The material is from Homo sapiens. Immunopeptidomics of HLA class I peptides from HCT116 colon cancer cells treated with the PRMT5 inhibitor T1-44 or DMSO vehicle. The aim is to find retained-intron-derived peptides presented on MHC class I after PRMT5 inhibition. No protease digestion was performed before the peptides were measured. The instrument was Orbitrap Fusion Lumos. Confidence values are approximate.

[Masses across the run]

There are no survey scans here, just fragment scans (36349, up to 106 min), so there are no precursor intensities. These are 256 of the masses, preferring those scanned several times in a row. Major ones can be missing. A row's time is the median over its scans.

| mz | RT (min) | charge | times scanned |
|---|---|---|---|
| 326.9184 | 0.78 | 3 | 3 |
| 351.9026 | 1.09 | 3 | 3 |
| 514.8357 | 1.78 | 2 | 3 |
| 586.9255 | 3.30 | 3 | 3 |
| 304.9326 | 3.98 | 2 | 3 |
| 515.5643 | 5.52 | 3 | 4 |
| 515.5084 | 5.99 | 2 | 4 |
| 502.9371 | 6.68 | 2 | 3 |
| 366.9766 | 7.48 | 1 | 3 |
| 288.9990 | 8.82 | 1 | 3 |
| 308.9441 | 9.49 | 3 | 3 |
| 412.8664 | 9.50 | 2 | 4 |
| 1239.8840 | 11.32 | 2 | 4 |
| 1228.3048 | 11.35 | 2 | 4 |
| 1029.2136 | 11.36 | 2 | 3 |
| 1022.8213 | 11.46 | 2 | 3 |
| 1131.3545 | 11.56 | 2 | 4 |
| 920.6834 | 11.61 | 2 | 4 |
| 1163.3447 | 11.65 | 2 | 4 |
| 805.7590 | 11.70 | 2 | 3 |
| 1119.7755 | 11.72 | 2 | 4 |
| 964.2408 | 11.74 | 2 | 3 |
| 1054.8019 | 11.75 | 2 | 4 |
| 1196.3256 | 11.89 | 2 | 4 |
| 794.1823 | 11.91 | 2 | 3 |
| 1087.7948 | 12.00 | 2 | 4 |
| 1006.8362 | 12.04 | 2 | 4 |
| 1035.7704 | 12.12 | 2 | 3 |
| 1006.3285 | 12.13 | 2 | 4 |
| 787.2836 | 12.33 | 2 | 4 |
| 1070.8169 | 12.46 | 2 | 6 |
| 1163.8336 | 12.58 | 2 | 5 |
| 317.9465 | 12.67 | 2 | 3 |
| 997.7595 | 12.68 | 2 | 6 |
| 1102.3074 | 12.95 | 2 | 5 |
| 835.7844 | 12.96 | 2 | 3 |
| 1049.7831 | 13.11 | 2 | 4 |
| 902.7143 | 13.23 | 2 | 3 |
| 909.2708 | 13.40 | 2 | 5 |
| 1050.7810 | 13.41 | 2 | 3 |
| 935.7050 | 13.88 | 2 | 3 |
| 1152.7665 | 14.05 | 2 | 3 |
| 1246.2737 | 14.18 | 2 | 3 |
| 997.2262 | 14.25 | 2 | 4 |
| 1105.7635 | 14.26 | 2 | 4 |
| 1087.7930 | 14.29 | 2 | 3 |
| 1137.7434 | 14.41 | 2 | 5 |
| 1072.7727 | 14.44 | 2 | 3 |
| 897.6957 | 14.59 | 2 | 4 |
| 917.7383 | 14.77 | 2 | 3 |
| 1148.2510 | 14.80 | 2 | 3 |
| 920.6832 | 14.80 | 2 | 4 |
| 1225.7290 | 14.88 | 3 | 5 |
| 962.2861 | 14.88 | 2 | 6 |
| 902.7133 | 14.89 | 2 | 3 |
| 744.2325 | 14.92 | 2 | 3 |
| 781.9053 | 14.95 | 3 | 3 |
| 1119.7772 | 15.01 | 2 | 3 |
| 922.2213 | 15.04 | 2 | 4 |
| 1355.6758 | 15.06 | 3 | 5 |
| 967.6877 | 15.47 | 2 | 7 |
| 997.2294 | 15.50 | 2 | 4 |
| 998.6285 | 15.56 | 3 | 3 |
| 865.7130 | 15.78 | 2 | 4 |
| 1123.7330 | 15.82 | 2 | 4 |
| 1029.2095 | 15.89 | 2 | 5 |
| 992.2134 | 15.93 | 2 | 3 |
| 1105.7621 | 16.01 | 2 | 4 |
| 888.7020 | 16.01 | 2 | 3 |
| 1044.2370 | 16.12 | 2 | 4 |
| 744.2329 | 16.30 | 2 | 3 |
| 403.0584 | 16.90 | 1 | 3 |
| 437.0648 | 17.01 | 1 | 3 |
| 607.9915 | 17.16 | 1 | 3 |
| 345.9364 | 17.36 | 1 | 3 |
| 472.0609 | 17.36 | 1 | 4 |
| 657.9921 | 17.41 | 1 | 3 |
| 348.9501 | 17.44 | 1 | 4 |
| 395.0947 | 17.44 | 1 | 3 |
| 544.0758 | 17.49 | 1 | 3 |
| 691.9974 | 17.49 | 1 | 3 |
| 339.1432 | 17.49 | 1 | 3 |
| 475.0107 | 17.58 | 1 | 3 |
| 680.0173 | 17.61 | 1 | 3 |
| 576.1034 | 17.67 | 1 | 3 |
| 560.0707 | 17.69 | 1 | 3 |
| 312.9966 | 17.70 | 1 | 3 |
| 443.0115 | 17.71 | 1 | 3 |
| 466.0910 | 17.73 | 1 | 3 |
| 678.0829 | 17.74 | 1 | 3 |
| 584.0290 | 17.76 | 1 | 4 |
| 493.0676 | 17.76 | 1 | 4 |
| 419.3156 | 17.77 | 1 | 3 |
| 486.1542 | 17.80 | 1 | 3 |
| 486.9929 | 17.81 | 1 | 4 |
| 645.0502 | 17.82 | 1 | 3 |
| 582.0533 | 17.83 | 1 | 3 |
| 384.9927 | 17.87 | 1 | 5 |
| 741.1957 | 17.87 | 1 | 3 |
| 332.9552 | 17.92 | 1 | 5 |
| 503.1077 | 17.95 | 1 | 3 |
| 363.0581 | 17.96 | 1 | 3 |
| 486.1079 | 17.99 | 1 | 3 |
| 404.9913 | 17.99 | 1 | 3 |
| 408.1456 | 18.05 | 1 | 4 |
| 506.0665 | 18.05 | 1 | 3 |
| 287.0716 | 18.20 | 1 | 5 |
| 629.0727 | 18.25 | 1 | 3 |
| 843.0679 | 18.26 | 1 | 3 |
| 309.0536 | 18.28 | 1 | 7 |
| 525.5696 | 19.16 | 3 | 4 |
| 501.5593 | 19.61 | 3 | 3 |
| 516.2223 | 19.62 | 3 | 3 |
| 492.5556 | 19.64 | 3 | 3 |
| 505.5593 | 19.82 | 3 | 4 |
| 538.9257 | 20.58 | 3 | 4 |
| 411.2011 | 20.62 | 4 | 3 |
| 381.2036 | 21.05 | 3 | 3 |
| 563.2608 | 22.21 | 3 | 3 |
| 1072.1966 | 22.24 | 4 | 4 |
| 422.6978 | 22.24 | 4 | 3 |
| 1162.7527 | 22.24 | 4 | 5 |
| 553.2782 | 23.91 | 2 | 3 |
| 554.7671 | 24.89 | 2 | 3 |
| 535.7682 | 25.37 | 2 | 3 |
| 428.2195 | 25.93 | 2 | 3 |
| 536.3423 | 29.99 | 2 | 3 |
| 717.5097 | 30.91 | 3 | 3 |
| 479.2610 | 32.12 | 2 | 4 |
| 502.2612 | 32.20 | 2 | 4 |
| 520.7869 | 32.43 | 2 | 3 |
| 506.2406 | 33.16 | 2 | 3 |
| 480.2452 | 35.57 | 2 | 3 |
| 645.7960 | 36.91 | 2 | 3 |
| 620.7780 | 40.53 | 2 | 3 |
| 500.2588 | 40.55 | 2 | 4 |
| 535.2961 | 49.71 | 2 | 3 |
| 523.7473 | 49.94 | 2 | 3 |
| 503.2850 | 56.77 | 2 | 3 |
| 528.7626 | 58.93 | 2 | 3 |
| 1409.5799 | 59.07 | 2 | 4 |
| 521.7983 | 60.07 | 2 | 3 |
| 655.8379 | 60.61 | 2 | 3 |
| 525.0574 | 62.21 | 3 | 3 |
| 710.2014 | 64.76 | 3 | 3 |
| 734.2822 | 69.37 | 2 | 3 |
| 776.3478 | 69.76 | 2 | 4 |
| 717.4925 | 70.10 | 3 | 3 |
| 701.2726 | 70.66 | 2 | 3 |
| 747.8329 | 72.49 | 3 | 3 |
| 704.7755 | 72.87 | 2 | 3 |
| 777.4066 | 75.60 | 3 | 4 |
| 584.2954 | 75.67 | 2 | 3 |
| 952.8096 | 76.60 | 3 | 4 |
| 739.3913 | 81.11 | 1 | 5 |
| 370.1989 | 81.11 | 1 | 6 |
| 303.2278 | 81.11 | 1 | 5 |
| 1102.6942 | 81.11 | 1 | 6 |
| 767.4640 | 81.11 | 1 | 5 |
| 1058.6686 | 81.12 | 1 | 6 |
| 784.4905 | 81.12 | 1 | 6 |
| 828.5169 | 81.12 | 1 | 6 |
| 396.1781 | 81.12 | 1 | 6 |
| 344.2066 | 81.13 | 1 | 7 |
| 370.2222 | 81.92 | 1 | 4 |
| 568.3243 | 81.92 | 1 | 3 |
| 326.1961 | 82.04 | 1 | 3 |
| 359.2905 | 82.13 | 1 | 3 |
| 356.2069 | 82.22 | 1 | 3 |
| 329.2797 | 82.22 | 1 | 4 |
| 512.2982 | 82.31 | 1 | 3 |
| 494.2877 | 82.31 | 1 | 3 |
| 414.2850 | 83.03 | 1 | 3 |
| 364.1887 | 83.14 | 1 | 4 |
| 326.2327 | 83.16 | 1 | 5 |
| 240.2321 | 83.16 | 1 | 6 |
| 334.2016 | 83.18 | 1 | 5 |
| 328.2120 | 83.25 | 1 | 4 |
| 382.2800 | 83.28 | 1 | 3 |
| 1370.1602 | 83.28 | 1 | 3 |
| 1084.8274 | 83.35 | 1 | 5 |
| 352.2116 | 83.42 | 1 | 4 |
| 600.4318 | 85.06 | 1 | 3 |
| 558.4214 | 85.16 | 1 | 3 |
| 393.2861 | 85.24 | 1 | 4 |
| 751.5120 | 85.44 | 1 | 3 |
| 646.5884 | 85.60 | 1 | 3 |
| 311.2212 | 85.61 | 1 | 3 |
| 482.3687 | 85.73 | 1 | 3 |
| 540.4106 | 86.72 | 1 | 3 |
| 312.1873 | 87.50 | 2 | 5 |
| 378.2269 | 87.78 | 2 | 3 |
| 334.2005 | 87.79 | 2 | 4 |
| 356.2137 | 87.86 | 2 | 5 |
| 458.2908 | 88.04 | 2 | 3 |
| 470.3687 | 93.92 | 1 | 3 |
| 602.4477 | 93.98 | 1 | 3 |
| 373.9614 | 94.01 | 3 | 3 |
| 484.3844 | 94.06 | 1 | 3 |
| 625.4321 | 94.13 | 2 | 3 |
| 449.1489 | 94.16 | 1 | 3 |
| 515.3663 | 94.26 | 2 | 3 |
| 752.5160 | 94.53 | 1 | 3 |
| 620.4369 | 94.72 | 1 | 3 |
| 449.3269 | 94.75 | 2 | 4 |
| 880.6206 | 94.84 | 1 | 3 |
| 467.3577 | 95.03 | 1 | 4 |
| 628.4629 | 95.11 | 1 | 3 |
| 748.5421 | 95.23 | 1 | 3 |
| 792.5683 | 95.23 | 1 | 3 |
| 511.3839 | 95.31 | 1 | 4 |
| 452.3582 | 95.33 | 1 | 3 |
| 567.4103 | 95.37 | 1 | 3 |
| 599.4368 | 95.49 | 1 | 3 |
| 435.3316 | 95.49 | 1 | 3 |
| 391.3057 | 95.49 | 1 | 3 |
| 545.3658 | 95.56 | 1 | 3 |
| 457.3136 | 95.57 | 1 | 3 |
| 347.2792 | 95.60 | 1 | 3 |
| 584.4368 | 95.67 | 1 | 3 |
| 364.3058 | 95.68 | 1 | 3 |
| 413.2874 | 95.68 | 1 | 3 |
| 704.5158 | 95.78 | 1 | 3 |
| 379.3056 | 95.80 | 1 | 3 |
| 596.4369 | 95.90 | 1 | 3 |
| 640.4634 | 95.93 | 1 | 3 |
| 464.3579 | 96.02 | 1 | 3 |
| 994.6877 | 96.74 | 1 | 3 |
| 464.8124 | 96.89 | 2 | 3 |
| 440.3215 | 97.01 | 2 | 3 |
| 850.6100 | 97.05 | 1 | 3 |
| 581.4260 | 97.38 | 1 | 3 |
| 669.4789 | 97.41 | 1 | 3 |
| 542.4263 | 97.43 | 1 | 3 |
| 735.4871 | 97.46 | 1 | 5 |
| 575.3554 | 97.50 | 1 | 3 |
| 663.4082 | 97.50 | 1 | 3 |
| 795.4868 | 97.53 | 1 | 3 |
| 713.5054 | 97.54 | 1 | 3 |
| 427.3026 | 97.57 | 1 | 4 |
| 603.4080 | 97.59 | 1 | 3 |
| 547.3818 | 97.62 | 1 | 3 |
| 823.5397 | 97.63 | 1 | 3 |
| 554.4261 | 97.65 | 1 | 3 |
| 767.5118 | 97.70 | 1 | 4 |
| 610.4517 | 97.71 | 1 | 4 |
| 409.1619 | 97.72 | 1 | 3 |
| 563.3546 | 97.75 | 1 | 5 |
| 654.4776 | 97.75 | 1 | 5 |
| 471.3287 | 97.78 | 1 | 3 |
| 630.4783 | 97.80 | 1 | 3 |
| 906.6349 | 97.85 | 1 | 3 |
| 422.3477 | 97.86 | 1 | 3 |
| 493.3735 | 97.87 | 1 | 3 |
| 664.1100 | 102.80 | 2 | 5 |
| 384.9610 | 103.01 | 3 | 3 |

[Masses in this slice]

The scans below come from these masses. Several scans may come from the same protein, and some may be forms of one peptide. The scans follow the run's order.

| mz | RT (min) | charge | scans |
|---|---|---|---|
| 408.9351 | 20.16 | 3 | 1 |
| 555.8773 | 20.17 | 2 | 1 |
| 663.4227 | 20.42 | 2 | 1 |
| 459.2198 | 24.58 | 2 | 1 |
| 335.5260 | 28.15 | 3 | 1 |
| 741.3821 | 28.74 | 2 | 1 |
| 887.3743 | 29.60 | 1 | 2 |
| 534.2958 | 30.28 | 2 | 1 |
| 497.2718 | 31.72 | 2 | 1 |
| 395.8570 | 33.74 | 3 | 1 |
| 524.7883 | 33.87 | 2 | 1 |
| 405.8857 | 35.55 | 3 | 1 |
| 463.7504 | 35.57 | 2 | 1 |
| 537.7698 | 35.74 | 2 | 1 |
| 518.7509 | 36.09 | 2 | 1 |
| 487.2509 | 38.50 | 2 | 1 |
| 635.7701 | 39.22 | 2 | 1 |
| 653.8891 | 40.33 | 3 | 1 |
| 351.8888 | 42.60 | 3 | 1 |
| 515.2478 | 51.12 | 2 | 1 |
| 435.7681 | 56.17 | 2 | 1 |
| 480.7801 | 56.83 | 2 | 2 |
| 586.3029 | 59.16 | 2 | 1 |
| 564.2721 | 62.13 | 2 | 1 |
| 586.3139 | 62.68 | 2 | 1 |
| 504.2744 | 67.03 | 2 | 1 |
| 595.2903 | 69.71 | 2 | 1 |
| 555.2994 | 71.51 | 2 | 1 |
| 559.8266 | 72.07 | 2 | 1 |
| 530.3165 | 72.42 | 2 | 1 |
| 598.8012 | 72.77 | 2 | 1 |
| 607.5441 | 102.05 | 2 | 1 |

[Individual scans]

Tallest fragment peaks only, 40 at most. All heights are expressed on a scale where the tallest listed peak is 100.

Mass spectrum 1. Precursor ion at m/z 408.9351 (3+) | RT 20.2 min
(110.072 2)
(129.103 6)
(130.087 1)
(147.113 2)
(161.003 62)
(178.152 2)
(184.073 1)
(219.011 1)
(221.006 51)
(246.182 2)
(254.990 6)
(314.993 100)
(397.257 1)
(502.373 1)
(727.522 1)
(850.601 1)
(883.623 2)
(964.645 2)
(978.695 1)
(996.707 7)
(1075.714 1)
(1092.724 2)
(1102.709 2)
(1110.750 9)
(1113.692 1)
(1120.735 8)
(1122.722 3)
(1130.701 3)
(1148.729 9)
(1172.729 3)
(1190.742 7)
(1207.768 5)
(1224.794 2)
Annotated peaks:
147.113	y1
246.182	y2
502.373	y4
727.522	y6
883.623	y7
996.707	y8
1110.750	y9
129.103	y1-H2O
130.087	y1-NH3
1224.794	precursor
Best hit: NNLRPKKKVK
Match confidence: 90%
Also possible: none in contention
Protein: Ubiquitin-ribosomal protein eL40 fusion protein (UBA52, P62987)

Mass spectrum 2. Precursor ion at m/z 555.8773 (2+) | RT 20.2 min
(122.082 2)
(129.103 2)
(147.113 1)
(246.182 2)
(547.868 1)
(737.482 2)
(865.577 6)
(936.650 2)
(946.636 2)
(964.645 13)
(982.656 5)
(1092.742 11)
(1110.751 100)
Annotated peaks:
147.113	y1
246.182	y2
737.482	b6
865.577	b7
964.645	b8
129.103	y1-H2O
946.636	b8-H2O
936.650	a8
1110.751	precursor
Best hit: NLRPKKKVK
Match confidence: 90%
Also possible: none in contention
Protein: Ubiquitin-ribosomal protein eL40 fusion protein (UBA52, P62987)

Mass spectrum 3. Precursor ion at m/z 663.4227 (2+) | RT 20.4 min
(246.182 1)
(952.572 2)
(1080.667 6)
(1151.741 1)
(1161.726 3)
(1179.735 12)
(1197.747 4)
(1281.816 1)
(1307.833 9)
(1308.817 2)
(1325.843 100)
Compared with scan 2, this peptide measures about 215.09 Da heavier. The peaks in common include scan 2's y2. Shifted by that mass: scan 2's b6 to 952.572 (b8 here), b7 to 1080.667 (b9 here), b8 to 1179.735 (b10 here).
Annotated peaks:
246.182	y2
952.572	b8
1080.667	b9
1179.735	b10
1161.726	b10-H2O
1151.741	a10
1325.843	precursor
Best hit: TNNLRPKKKVK
Match confidence: 85%
Also possible: something else (15%)
Protein: Ubiquitin-ribosomal protein eL40 fusion protein (UBA52, P62987)

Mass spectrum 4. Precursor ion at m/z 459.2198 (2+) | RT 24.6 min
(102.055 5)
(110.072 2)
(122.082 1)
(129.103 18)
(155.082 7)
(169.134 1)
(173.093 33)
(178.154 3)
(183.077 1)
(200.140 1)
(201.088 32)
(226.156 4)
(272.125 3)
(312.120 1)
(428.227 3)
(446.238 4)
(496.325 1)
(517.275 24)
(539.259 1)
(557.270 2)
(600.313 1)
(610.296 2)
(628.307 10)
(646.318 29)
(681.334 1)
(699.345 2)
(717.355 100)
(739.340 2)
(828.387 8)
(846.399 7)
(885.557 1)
Annotated peaks:
446.238	y4
517.275	y5
646.318	y6
717.355	y7
846.399	y8
201.088	b2
272.125	b3
628.307	b6
699.345	b7
828.387	b8
428.227	y4-H2O
183.077	b2-H2O
610.296	b6-H2O
681.334	b7-H2O
173.093	a2
600.313	a6
102.055	imm(E)
Best hit: AEAEARAEA
Match confidence: 85%
Also possible: something else (15%)

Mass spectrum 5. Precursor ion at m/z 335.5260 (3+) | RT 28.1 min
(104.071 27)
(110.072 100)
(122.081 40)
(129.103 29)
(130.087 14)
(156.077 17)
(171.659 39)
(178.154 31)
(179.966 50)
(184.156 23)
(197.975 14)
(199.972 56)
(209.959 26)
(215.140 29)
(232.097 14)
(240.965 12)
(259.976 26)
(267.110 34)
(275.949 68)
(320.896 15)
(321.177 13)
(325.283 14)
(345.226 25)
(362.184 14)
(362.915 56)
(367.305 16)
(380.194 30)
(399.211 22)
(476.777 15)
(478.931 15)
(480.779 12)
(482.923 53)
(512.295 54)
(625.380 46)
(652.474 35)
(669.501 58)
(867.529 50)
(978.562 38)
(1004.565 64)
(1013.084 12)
Annotated peaks:
156.077	y1
399.211	y3
512.295	y4
625.380	y5
267.110	b2
380.194	b3
362.184	b3-H2O
1004.565	precursor
110.072	imm(H)
Best hit: HEIIIRSH
Match confidence: 99%
Also possible: none in contention
Protein: Palmitoleoyl-protein carboxylesterase NOTUM (NOTUM, Q6P988)

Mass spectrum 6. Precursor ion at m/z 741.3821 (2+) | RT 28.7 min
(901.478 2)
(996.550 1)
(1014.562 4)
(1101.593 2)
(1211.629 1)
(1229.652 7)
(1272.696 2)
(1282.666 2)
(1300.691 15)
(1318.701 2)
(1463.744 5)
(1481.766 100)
Annotated peaks:
901.478	b7
1014.562	b8
1101.593	b9
1229.652	b10
1300.691	b11
996.550	b8-H2O
1272.696	a11
1481.766	precursor
Best hit: RTEKEEKLSQAY
Match confidence: 90%
Also possible: none in contention
Protein: Protein LSM12 (LSM12, Q3MHD2)

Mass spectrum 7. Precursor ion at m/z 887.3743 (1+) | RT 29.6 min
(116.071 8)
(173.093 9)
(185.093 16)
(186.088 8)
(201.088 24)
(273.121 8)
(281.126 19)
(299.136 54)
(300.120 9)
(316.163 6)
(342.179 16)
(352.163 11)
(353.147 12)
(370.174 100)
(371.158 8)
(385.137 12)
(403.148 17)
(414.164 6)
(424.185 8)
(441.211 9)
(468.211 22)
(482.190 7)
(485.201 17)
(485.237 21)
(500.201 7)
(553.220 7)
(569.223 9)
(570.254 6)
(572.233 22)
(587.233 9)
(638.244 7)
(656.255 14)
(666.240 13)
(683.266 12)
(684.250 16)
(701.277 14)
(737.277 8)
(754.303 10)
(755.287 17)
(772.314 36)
Annotated peaks:
116.071	y1
485.237	y5
201.088	b2
403.148	b4
500.201	b5
587.233	b6
701.277	b7
772.314	b8
370.174	y4-H2O
371.158	y4-NH3
468.211	y5-NH3
385.137	b4-H2O
482.190	b5-H2O
569.223	b6-H2O
683.266	b7-H2O
684.250	b7-NH3
754.303	b8-H2O
755.287	b8-NH3
173.093	a2
185.093	int(PS)
186.088	int(NA)
273.121	int(SNA)
281.126	int(PSN-H2O)
299.136	int(PSN)
300.120	int(SDP)
414.164	int(DPSN)
Best hit: AESDPSNAP
Match confidence: 99%
Also possible: none in contention
Protein: Engulfment and cell motility protein 2 (ELMO2, Q96JJ3)

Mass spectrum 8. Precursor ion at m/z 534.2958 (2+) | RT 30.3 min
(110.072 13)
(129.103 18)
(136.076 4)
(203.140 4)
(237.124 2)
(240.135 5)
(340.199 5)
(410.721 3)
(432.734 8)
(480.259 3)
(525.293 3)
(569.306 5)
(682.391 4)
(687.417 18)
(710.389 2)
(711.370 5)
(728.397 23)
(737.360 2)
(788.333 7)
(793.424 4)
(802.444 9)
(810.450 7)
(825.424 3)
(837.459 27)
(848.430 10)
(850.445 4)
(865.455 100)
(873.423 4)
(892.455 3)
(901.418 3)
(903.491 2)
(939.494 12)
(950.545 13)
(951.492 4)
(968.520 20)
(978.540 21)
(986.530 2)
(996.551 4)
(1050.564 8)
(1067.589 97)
Annotated peaks:
203.140	y2
340.199	y3
569.306	y5
682.391	y6
810.450	y7
939.494	y8
728.397	b6
865.455	b7
978.540	b8
793.424	y7-NH3
240.135	b2-H2O
710.389	b6-H2O
711.370	b6-NH3
848.430	b7-NH3
837.459	a7
950.545	a8
525.293	precursor-H2O(2+)
1067.589	precursor
480.259	int(ITQH)
110.072	imm(H)
Best hit: KEQITQHIA
Match confidence: 99%
Also possible: none in contention
Protein: DNA ligase 3 (LIG3, P49916)

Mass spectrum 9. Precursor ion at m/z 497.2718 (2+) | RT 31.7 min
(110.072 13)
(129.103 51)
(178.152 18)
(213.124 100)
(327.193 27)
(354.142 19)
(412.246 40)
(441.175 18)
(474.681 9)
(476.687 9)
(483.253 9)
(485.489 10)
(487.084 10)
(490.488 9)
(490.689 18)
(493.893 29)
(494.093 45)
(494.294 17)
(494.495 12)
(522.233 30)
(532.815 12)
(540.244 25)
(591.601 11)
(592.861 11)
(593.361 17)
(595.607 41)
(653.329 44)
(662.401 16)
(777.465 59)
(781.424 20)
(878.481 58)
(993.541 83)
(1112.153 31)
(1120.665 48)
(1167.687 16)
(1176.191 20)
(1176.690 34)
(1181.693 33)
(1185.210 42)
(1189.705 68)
Annotated peaks:
213.124	y2
777.465	y7
354.142	b3
441.175	b4
540.244	b5
653.329	b6
781.424	b7
878.481	b8
522.233	b5-H2O
993.541	precursor
110.072	imm(H)
Best hit: SEHSVIKPP
Match confidence: 99%
Also possible: none in contention
Protein: WD repeat-containing protein 47 (WDR47, O94967)

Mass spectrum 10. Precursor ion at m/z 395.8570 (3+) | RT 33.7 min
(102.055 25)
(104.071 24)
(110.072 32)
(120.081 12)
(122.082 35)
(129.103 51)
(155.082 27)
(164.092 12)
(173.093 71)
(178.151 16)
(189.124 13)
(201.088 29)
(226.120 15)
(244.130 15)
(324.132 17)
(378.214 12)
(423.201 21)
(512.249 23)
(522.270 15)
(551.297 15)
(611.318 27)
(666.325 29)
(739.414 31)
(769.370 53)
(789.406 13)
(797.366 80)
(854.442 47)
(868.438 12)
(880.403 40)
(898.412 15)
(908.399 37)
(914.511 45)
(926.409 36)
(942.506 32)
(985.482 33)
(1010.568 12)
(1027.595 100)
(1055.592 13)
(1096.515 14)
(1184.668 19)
Annotated peaks:
189.124	y2
512.249	y5
611.318	y6
739.414	y7
854.442	y8
985.482	y9
201.088	b2
1096.515	b10
173.093	a2
324.132	int(EGH)
423.201	int(VEGH)
102.055	imm(E)
110.072	imm(H)
Best hit: AEMDKVEGHVA
Match confidence: 99%
Also possible: none in contention
Protein: Multidrug resistance-associated protein 1 (ABCC1, P33527)

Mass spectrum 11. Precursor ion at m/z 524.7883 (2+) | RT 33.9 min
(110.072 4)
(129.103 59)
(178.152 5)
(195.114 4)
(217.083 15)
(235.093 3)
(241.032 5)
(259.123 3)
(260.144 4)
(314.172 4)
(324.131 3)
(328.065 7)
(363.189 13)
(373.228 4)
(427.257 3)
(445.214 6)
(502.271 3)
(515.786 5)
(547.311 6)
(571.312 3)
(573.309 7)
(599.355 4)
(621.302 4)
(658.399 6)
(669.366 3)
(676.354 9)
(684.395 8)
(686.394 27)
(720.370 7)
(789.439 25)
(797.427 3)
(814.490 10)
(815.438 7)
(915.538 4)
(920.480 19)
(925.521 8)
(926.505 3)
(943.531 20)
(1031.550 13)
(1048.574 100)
Annotated peaks:
235.093	y2
363.189	y3
547.311	y5
676.354	y6
789.439	y7
920.480	y8
260.144	b2
373.228	b3
502.271	b4
573.309	b5
686.394	b6
814.490	b7
943.531	b8
217.083	y2-H2O
669.366	b6-NH3
925.521	b8-H2O
926.505	b8-NH3
658.399	a6
915.538	a8
515.786	precursor-H2O(2+)
1048.574	precursor
314.172	int(IEA)
427.257	int(IEAI)
445.214	int(MIEA)
Best hit: KMIEAIKES
Match confidence: 99%
Also possible: none in contention
Protein: FACT complex subunit SPT16 (SUPT16H, Q9Y5B9)

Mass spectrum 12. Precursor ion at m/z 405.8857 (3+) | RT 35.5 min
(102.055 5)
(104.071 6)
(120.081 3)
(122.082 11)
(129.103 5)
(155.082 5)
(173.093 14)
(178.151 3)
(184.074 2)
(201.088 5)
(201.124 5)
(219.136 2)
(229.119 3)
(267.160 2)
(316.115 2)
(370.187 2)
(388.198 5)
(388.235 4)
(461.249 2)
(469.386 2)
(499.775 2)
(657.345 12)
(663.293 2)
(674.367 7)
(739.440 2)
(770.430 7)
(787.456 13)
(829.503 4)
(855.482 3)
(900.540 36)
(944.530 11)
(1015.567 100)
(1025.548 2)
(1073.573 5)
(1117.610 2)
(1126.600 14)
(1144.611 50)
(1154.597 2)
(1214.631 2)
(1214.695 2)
Annotated peaks:
461.249	y5
674.367	y7
787.456	y8
900.540	y9
1015.567	y10
1144.611	y11
201.088	b2
316.115	b3
1126.600	b11
657.345	y7-NH3
770.430	y8-NH3
499.775	y10-NH3(2+)
173.093	a2
201.124	int(DL-CO)
229.119	int(DL)
102.055	imm(E)
Best hit: AEDLLGRGSRAA
Match confidence: 99%
Also possible: none in contention
Protein: FACT complex subunit SPT16 (SUPT16H, Q9Y5B9)

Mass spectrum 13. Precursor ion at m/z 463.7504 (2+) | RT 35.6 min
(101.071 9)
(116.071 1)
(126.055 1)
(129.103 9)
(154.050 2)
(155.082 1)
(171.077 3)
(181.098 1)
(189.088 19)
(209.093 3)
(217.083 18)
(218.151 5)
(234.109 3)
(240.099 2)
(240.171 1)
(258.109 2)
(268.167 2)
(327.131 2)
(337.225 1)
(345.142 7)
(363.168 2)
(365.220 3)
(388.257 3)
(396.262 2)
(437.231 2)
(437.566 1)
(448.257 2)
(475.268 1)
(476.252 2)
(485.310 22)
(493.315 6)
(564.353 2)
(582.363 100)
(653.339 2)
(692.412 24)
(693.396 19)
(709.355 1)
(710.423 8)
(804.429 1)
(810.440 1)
Annotated peaks:
485.310	y5
582.363	y6
710.423	y7
217.083	b2
345.142	b3
693.396	y7-NH3
327.131	b3-H2O
189.088	a2
155.082	int(PG)
240.099	int(EQ-H2O)
258.109	int(EQ)
101.071	imm(Q)
Best hit: SEQPGPKAL
Match confidence: 70%
Also possible: DTQPKAPGI (15%)
More than one sequence is compatible with the scan.
Protein: Protein piccolo (PCLO, Q9Y6V0), if the peptide is right

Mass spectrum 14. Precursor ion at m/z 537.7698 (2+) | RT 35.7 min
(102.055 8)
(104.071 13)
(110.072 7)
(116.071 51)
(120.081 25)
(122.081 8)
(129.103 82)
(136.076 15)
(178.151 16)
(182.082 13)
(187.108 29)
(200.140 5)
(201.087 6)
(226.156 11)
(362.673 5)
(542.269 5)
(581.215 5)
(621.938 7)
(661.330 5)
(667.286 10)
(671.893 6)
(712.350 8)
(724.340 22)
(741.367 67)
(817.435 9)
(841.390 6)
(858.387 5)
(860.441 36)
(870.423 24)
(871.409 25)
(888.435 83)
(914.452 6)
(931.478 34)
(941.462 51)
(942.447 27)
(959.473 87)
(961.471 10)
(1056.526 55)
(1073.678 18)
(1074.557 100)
Annotated peaks:
116.071	y1
187.108	y2
817.435	y7
542.269	b4
741.367	b6
888.435	b7
959.473	b8
724.340	b6-NH3
362.673	b6-NH3(2+)
870.423	b7-H2O
871.409	b7-NH3
941.462	b8-H2O
942.447	b8-NH3
860.441	a7
931.478	a8
102.055	imm(E)
120.081	imm(F)
Best hit: QEQRQAFAP
Match confidence: 99%
Also possible: none in contention
Protein: Protein regulator of cytokinesis 1 (PRC1, O43663)

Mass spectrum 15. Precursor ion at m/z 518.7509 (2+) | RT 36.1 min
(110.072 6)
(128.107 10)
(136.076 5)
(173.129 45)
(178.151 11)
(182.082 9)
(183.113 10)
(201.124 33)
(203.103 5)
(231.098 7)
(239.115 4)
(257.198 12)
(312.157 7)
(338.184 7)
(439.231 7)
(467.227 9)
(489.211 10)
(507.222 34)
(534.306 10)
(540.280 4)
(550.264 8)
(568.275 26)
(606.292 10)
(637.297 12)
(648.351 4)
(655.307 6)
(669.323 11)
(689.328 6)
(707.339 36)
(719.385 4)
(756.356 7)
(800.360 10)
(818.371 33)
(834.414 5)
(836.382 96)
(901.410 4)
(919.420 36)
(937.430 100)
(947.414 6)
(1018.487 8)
Annotated peaks:
182.082	y1
507.222	y4
606.292	y5
707.339	y6
836.382	y7
937.430	y8
201.124	b2
489.211	y4-H2O
689.328	y6-H2O
818.371	y7-H2O
919.420	y8-H2O
183.113	b2-H2O
312.157	b3-H2O
173.129	a2
203.103	int(TE-CO)
231.098	int(TE)
239.115	int(HT)
338.184	int(TVH)
439.231	int(TVHT)
467.227	int(ETVH)
110.072	imm(H)
136.076	imm(Y)
Best hit: VTETVHTSY
Match confidence: 99%
Also possible: none in contention
Protein: Uncharacterized protein C15orf61 (C15orf61, A6NNL5)

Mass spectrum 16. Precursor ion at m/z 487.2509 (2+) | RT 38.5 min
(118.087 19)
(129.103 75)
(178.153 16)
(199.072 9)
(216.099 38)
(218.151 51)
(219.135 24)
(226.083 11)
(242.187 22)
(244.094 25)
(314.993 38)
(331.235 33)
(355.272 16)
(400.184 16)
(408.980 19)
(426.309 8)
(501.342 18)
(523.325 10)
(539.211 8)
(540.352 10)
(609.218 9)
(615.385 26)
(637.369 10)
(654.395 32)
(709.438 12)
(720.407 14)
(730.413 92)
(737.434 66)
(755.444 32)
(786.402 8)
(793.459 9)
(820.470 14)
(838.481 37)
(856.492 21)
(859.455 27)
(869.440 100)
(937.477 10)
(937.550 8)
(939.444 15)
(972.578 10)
Annotated peaks:
218.151	y2
331.235	y3
501.342	y5
615.385	y6
730.413	y7
859.455	y8
244.094	b2
426.309	y4-H2O
226.083	b2-H2O
216.099	a2
355.272	int(IIK)
400.184	int(DNGI)
Best hit: NEDNGIIKA
Match confidence: 99%
Also possible: none in contention
Protein: Large ribosomal subunit protein uL4 (RPL4, P36578)

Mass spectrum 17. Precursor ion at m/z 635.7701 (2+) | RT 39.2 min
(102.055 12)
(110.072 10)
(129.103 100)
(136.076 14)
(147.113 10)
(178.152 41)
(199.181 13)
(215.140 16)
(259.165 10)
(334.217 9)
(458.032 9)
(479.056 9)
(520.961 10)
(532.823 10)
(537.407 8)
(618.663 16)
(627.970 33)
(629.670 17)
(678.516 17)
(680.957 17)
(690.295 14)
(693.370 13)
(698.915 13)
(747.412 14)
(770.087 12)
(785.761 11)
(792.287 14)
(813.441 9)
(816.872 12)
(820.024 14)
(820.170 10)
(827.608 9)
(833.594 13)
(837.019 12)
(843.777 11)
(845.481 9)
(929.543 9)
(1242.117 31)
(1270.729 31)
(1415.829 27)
Annotated peaks: nothing assigned
Best hit: none found

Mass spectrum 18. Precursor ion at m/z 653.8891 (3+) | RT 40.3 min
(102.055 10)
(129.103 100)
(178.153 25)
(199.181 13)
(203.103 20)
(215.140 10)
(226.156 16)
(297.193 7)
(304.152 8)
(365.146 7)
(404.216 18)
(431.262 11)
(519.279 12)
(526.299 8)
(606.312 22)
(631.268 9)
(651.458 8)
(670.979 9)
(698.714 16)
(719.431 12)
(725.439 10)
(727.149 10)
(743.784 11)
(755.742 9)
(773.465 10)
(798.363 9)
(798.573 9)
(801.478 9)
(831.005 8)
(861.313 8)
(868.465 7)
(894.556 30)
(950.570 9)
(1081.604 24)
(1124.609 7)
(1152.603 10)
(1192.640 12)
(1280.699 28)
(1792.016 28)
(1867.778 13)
Annotated peaks: nothing assigned
Best hit: unknown

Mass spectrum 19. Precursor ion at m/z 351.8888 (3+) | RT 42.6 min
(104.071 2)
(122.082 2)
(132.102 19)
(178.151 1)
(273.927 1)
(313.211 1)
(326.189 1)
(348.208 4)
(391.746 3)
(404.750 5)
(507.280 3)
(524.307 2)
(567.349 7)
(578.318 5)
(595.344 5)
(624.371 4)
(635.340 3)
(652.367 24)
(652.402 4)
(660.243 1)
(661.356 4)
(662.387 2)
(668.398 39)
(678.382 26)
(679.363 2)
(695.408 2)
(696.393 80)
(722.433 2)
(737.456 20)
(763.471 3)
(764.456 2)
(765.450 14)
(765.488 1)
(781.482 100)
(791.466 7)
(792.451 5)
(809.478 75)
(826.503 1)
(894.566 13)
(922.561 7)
Annotated peaks:
132.102	y1
313.211	b2
524.307	b4
595.344	b5
696.393	b6
809.478	b7
922.561	b8
507.280	b4-NH3
578.318	b5-NH3
678.382	b6-H2O
679.363	b6-NH3
791.466	b7-H2O
792.451	b7-NH3
567.349	a5
668.398	a6
781.482	a7
894.566	a8
Best hit: RRPNATLIL
Match confidence: 99%
Also possible: none in contention
Protein: N-acetyllactosaminide beta-1,3-N-acetylglucosaminyltransferase 3 (B3GNT3, Q9Y2A9)

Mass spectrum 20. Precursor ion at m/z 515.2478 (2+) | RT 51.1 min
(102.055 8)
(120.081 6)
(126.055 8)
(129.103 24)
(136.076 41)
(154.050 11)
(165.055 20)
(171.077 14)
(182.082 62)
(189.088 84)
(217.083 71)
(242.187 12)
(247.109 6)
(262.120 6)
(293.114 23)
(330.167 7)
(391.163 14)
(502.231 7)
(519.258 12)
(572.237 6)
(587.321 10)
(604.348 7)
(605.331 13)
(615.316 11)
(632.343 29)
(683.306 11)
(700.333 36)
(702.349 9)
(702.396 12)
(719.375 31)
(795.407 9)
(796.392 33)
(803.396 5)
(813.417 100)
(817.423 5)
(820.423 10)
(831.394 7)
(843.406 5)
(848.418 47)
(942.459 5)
Annotated peaks:
182.082	y1
572.237	y4
700.333	y5
813.417	y6
942.459	y7
217.083	b2
330.167	b3
605.331	b5
719.375	b6
848.418	b7
293.114	y2-H2O
683.306	y5-NH3
795.407	y6-H2O
796.392	y6-NH3
587.321	b5-H2O
702.349	b6-NH3
831.394	b7-NH3
189.088	a2
820.423	a7
242.187	int(LK)
262.120	int(FN)
391.163	int(FNE)
519.258	int(KFNE)
102.055	imm(E)
120.081	imm(F)
136.076	imm(Y)
Best hit: SELKFNEY
Match confidence: 99%
Also possible: none in contention
Protein: Protein S100-A13 (S100A13, Q99584)

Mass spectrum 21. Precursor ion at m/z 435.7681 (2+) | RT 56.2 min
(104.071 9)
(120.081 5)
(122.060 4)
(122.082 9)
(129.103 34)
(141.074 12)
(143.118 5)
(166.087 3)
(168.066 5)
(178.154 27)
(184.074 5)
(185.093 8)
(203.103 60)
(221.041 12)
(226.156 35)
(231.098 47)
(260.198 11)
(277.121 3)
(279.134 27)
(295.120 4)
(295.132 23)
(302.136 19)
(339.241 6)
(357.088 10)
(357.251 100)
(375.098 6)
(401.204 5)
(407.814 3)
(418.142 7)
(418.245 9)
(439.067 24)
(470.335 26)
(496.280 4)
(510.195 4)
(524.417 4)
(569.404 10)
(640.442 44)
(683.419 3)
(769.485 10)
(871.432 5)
Annotated peaks:
260.198	y2
357.251	y3
470.335	y4
569.404	y5
640.442	y6
769.485	y7
231.098	b2
302.136	b3
401.204	b4
339.241	y3-H2O
496.280	b5-H2O
203.103	a2
226.156	int(PK)
Best hit: TEAVLPKL
Match confidence: 99%
Also possible: none in contention
Protein: Protein NipSnap homolog 1 (NIPSNAP1, Q9BPW8)

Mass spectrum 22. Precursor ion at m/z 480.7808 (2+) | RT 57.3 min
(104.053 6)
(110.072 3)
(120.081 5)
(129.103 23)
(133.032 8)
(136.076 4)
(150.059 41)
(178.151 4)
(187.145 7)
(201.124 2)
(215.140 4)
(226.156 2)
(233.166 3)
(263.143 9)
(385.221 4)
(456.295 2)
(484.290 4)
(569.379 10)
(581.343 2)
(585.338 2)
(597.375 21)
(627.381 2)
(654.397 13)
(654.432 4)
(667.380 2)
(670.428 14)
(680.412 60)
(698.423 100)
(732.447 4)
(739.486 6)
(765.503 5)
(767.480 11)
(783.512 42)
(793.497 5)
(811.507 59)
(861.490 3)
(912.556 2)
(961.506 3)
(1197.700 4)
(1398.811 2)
Annotated peaks:
150.059	y1
263.143	y2
732.447	y6
861.490	y7
385.221	b3
484.290	b4
597.375	b5
698.423	b6
811.507	b7
680.412	b6-H2O
793.497	b7-H2O
201.124	a2
456.295	a4
569.379	a5
670.428	a6
783.512	a7
187.145	int(IT-CO)
215.140	int(IT)
104.053	imm(M)
Best hit: VERVITIM
Match confidence: 99%
Also possible: none in contention
Protein: Small ribosomal subunit protein uS13 (RPS18, P62269)

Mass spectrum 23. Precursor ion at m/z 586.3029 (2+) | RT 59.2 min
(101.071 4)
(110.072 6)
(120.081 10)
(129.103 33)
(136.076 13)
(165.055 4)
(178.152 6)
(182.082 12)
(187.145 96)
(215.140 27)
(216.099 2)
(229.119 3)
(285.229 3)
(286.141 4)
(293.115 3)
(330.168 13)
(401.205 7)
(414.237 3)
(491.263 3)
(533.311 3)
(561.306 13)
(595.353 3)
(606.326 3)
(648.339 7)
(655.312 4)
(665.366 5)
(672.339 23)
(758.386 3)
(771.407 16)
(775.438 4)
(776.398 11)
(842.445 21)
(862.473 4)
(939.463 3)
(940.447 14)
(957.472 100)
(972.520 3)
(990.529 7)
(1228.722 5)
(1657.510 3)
Annotated peaks:
182.082	y1
672.339	y5
771.407	y6
842.445	y7
957.472	y8
215.140	b2
330.168	b3
401.205	b4
775.438	b7
862.473	b8
990.529	b9
293.115	y2-NH3
655.312	y5-NH3
939.463	y8-H2O
940.447	y8-NH3
972.520	b9-H2O
187.145	a2
216.099	int(SQ)
229.119	int(LD)
286.141	int(DAV)
414.237	int(DAVK)
491.263	int(KFSQ)
101.071	imm(Q)
120.081	imm(F)
136.076	imm(Y)
Best hit: TLDAVKFSQY
Match confidence: 99%
Also possible: none in contention
Protein: ATP-dependent RNA helicase DHX8 (DHX8, Q14562)

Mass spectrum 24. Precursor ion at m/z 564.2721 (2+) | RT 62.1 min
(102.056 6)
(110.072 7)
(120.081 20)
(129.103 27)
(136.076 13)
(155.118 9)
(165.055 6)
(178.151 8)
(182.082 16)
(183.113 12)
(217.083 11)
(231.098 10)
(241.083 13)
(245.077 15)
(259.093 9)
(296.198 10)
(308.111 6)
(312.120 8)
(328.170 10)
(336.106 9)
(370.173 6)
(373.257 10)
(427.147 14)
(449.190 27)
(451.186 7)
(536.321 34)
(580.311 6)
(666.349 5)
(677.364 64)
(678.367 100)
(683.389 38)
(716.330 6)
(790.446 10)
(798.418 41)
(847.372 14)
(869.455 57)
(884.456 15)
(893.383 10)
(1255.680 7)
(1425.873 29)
Annotated peaks:
373.257	y3
536.321	y4
683.389	y5
798.418	y6
869.455	y7
259.093	b2
241.083	b2-H2O
312.120	b3-H2O
427.147	b4-H2O
893.383	b7-H2O
102.056	a1
231.098	a2
120.081	imm(F)
136.076	imm(Y)
Best hit: EEADFYRVV
Match confidence: 99%
Also possible: none in contention
Protein: Chromodomain-helicase-DNA-binding protein 9 (CHD9, Q3L8U1) (or a close relative)

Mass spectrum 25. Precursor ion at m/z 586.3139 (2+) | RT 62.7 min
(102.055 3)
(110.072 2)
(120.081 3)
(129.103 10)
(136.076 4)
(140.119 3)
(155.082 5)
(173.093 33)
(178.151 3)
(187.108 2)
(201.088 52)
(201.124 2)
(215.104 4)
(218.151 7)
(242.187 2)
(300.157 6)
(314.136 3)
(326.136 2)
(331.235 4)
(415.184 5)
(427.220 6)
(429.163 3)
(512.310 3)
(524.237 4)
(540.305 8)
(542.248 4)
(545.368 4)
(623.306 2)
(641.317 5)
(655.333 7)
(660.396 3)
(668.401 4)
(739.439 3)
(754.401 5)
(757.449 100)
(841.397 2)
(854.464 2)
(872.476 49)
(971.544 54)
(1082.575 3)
Annotated peaks:
218.151	y2
331.235	y3
545.368	y5
660.396	y6
757.449	y7
872.476	y8
971.544	y9
201.088	b2
300.157	b3
415.184	b4
841.397	b8
1082.575	b10
201.124	y2-NH3
739.439	y7-H2O
854.464	y8-H2O
173.093	a2
187.108	int(VD-CO)
215.104	int(VD)
242.187	int(LK)
314.136	int(PDT)
427.220	int(PDTI)
429.163	int(DPDT)
540.305	int(PDTIL)
668.401	int(PDTILK)
102.055	imm(E)
Best hit: AEVDPDTILKA
Match confidence: 99%
Also possible: none in contention
Protein: Polymerase delta-interacting protein 3 (POLDIP3, Q9BY77)

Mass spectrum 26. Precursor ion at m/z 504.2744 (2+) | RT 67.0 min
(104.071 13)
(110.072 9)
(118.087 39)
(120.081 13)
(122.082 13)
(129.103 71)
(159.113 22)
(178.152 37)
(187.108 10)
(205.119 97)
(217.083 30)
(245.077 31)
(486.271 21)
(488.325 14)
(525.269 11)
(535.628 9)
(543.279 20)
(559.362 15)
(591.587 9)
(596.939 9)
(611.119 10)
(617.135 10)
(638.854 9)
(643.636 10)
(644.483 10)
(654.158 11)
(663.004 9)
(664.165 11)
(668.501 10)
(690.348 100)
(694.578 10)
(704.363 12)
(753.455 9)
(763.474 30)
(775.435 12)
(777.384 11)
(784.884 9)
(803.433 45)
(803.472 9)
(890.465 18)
Annotated peaks:
118.087	y1
205.119	y2
763.474	y7
245.077	b2
543.279	b5
690.348	b6
803.433	b7
890.465	b8
187.108	y2-H2O
525.269	b5-H2O
217.083	a2
775.435	a7
488.325	int(KVFI)
120.081	imm(F)
Best hit: DEAKVFISV
Match confidence: 99%
Also possible: none in contention
Protein: Grainyhead-like protein 1 homolog (GRHL1, Q9NZI5)

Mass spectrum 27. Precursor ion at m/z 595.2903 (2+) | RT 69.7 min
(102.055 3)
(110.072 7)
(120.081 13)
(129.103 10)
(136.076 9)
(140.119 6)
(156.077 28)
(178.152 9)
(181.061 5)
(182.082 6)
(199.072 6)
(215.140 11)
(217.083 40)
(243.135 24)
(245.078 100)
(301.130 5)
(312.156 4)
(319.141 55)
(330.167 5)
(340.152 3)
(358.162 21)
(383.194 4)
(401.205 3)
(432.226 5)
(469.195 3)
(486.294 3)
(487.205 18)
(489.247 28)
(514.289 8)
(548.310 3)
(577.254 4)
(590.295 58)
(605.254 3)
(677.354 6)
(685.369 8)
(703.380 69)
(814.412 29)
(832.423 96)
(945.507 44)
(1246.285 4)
Annotated peaks:
156.077	y1
319.141	y2
432.226	y3
489.247	y4
590.295	y5
703.380	y6
832.423	y7
945.507	y8
245.078	b2
358.162	b3
487.205	b4
301.130	y2-H2O
685.369	y6-H2O
814.412	y7-H2O
340.152	b3-H2O
469.195	b4-H2O
217.083	a2
330.167	a3
215.140	int(LT)
243.135	int(EI)
401.205	int(ELTG)
102.055	imm(E)
110.072	imm(H)
136.076	imm(Y)
Best hit: DEIELTGIYH
Match confidence: 99%
Also possible: none in contention
Protein: DNA replication licensing factor MCM2 (MCM2, P49736)

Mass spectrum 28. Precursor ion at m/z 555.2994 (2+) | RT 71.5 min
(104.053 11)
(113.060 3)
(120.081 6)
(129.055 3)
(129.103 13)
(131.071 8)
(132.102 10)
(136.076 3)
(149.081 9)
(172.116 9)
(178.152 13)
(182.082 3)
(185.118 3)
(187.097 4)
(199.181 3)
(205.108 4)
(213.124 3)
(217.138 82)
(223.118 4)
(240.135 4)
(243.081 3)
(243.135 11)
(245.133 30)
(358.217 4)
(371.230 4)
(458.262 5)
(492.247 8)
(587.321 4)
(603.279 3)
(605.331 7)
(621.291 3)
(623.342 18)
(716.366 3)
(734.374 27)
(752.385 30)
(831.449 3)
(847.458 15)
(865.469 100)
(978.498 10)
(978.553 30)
Annotated peaks:
132.102	y1
623.342	y5
752.385	y6
865.469	y7
978.553	y8
245.133	b2
358.217	b3
978.498	b8
243.135	y2-H2O
605.331	y5-H2O
734.374	y6-H2O
847.458	y7-H2O
831.449	b7-H2O
217.138	a2
371.230	int(LEK)
458.262	int(LEKS)
492.247	int(EKSF)
104.053	imm(M)
120.081	imm(F)
Best hit: MLLEKSFEL
Match confidence: 99%
Also possible: none in contention
Protein: Unconventional myosin-Vc (MYO5C, Q9NQX4)

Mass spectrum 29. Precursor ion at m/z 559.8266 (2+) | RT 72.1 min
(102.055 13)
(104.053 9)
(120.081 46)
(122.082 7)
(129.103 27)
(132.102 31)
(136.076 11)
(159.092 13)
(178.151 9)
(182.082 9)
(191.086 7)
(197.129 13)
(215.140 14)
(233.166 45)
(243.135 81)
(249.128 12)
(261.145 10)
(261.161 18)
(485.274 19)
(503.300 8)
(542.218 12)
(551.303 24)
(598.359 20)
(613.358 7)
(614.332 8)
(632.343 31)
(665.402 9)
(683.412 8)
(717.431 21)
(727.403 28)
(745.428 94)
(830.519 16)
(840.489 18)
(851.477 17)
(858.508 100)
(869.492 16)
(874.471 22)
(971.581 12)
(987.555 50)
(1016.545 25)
Annotated peaks:
132.102	y1
261.145	y2
971.581	y8
261.161	b2
503.300	b4
632.343	b5
745.428	b6
858.508	b7
987.555	b8
243.135	y2-H2O
614.332	b5-H2O
485.274	b8-H2O(2+)
233.166	a2
717.431	a6
830.519	a7
102.055	imm(E)
120.081	imm(F)
Best hit: FLNKEILEL
Match confidence: 99%
Also possible: none in contention
Protein: TBC1 domain family member 2B (TBC1D2B, Q9UPU7)

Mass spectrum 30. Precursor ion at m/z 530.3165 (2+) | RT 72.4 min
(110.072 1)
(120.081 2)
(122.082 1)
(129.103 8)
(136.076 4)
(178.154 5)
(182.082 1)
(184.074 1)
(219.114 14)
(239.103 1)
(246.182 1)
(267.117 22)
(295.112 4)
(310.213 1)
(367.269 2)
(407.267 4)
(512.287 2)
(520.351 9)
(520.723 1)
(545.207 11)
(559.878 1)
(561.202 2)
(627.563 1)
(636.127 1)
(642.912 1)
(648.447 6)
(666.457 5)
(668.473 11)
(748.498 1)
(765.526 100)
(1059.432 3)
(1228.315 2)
Annotated peaks:
246.182	y2
668.473	y6
765.526	y7
295.112	b2
748.498	y7-NH3
267.117	a2
310.213	int(PLV)
407.267	int(PPLV)
520.351	int(PPLVI)
648.447	int(PPLVIK)
136.076	imm(Y)
Best hit: YMPPLVIKV
Match confidence: 90%
Also possible: none in contention
Protein: Myoferlin (MYOF, Q9NZM1)

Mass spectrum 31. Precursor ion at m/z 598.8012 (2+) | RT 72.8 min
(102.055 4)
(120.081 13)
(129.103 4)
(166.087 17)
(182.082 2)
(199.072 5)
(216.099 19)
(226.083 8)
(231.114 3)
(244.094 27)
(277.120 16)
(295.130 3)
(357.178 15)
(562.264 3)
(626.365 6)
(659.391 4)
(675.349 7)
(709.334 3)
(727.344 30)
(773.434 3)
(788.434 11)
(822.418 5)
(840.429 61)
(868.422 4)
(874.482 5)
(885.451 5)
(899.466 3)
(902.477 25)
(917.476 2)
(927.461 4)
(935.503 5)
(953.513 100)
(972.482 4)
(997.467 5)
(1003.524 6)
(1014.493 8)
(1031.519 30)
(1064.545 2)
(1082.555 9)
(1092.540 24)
Annotated peaks:
166.087	y1
295.130	y2
727.344	y5
840.429	y6
953.513	y7
1082.555	y8
244.094	b2
357.178	b3
626.365	b5
773.434	b6
902.477	b7
1031.519	b8
277.120	y2-H2O
709.334	y5-H2O
822.418	y6-H2O
935.503	y7-H2O
1064.545	y8-H2O
226.083	b2-H2O
885.451	b7-NH3
1014.493	b8-NH3
216.099	a2
874.482	a7
1003.524	a8
562.264	int(RFEE)
102.055	imm(E)
120.081	imm(F)
Best hit: NELIRFEEF
Match confidence: 99%
Also possible: none in contention
Protein: Meiosis regulator and mRNA stability factor 1 (MARF1, Q9Y4F3)

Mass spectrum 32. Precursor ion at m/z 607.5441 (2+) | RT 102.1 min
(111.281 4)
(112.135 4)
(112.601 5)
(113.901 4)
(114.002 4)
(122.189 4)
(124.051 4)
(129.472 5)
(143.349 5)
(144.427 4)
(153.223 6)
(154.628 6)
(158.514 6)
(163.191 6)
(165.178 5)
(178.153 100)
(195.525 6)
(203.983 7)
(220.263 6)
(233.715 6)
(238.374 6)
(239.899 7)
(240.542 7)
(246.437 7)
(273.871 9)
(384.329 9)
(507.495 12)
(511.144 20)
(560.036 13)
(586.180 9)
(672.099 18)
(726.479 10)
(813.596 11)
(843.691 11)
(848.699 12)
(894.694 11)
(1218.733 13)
Annotated peaks: nothing assigned
Best hit: no confident match

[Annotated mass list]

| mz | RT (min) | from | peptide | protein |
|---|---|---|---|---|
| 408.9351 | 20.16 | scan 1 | NNLRPKKKVK | UBA52 |
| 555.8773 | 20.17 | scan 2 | NLRPKKKVK | UBA52 |
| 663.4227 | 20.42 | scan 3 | TNNLRPKKKVK | UBA52 |
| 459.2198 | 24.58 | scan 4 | AEAEARAEA | - |
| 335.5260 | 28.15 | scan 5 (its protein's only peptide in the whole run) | HEIIIRSH | NOTUM (rests on one peptide) |
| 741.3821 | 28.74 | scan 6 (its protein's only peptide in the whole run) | RTEKEEKLSQAY | LSM12 (rests on one peptide) |
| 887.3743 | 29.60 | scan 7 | AESDPSNAP | ELMO2 |
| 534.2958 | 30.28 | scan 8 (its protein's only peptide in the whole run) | KEQITQHIA | LIG3 (rests on one peptide) |
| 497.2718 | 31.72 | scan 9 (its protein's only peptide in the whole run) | SEHSVIKPP | WDR47 (rests on one peptide) |
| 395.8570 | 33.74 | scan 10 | AEMDKVEGHVA | ABCC1 |
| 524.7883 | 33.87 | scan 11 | KMIEAIKES | SUPT16H |
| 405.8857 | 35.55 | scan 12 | AEDLLGRGSRAA | SUPT16H |
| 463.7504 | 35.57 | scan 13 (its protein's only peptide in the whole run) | SEQPGPKAL (uncertain) | PCLO, if the peptide is right (rests on one peptide) |
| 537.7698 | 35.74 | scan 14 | QEQRQAFAP | PRC1 |
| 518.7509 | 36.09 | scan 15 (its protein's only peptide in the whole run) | VTETVHTSY | C15orf61 (rests on one peptide) |
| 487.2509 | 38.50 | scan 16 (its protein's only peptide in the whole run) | NEDNGIIKA | RPL4 (rests on one peptide) |
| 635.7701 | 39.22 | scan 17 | no label | - |
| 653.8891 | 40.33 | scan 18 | no label | - |
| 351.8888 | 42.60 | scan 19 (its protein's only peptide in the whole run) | RRPNATLIL | B3GNT3 (rests on one peptide) |
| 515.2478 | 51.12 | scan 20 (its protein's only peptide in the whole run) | SELKFNEY | S100A13 (rests on one peptide) |
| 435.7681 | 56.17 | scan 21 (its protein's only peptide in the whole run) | TEAVLPKL | NIPSNAP1 (rests on one peptide) |
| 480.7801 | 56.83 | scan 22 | VERVITIM | RPS18 |
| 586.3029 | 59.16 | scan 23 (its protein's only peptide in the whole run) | TLDAVKFSQY | DHX8 (rests on one peptide) |
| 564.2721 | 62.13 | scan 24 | EEADFYRVV | CHD9 (or a close relative) |
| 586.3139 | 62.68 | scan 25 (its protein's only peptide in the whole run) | AEVDPDTILKA | POLDIP3 (rests on one peptide) |
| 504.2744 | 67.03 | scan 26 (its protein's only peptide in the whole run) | DEAKVFISV | GRHL1 (rests on one peptide) |
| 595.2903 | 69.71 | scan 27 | DEIELTGIYH | MCM2 |
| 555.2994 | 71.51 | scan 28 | MLLEKSFEL | MYO5C |
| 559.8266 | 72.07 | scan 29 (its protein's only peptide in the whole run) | FLNKEILEL | TBC1D2B (rests on one peptide) |
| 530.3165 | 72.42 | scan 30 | YMPPLVIKV | MYOF |
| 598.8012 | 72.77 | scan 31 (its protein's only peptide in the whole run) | NELIRFEEF | MARF1 (rests on one peptide) |
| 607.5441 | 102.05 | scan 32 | no label | - |

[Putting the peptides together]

- Scans 1, 2 and 3: 3 peptides of Ubiquitin-ribosomal protein eL40 fusion protein (UBA52, P62987). These scans cover residues 118-128 of its 128 residues.
- Scans 11 and 12: 2 peptides of FACT complex subunit SPT16 (SUPT16H, Q9Y5B9). These scans cover residues 120-128 and 447-458 of its 1047 residues.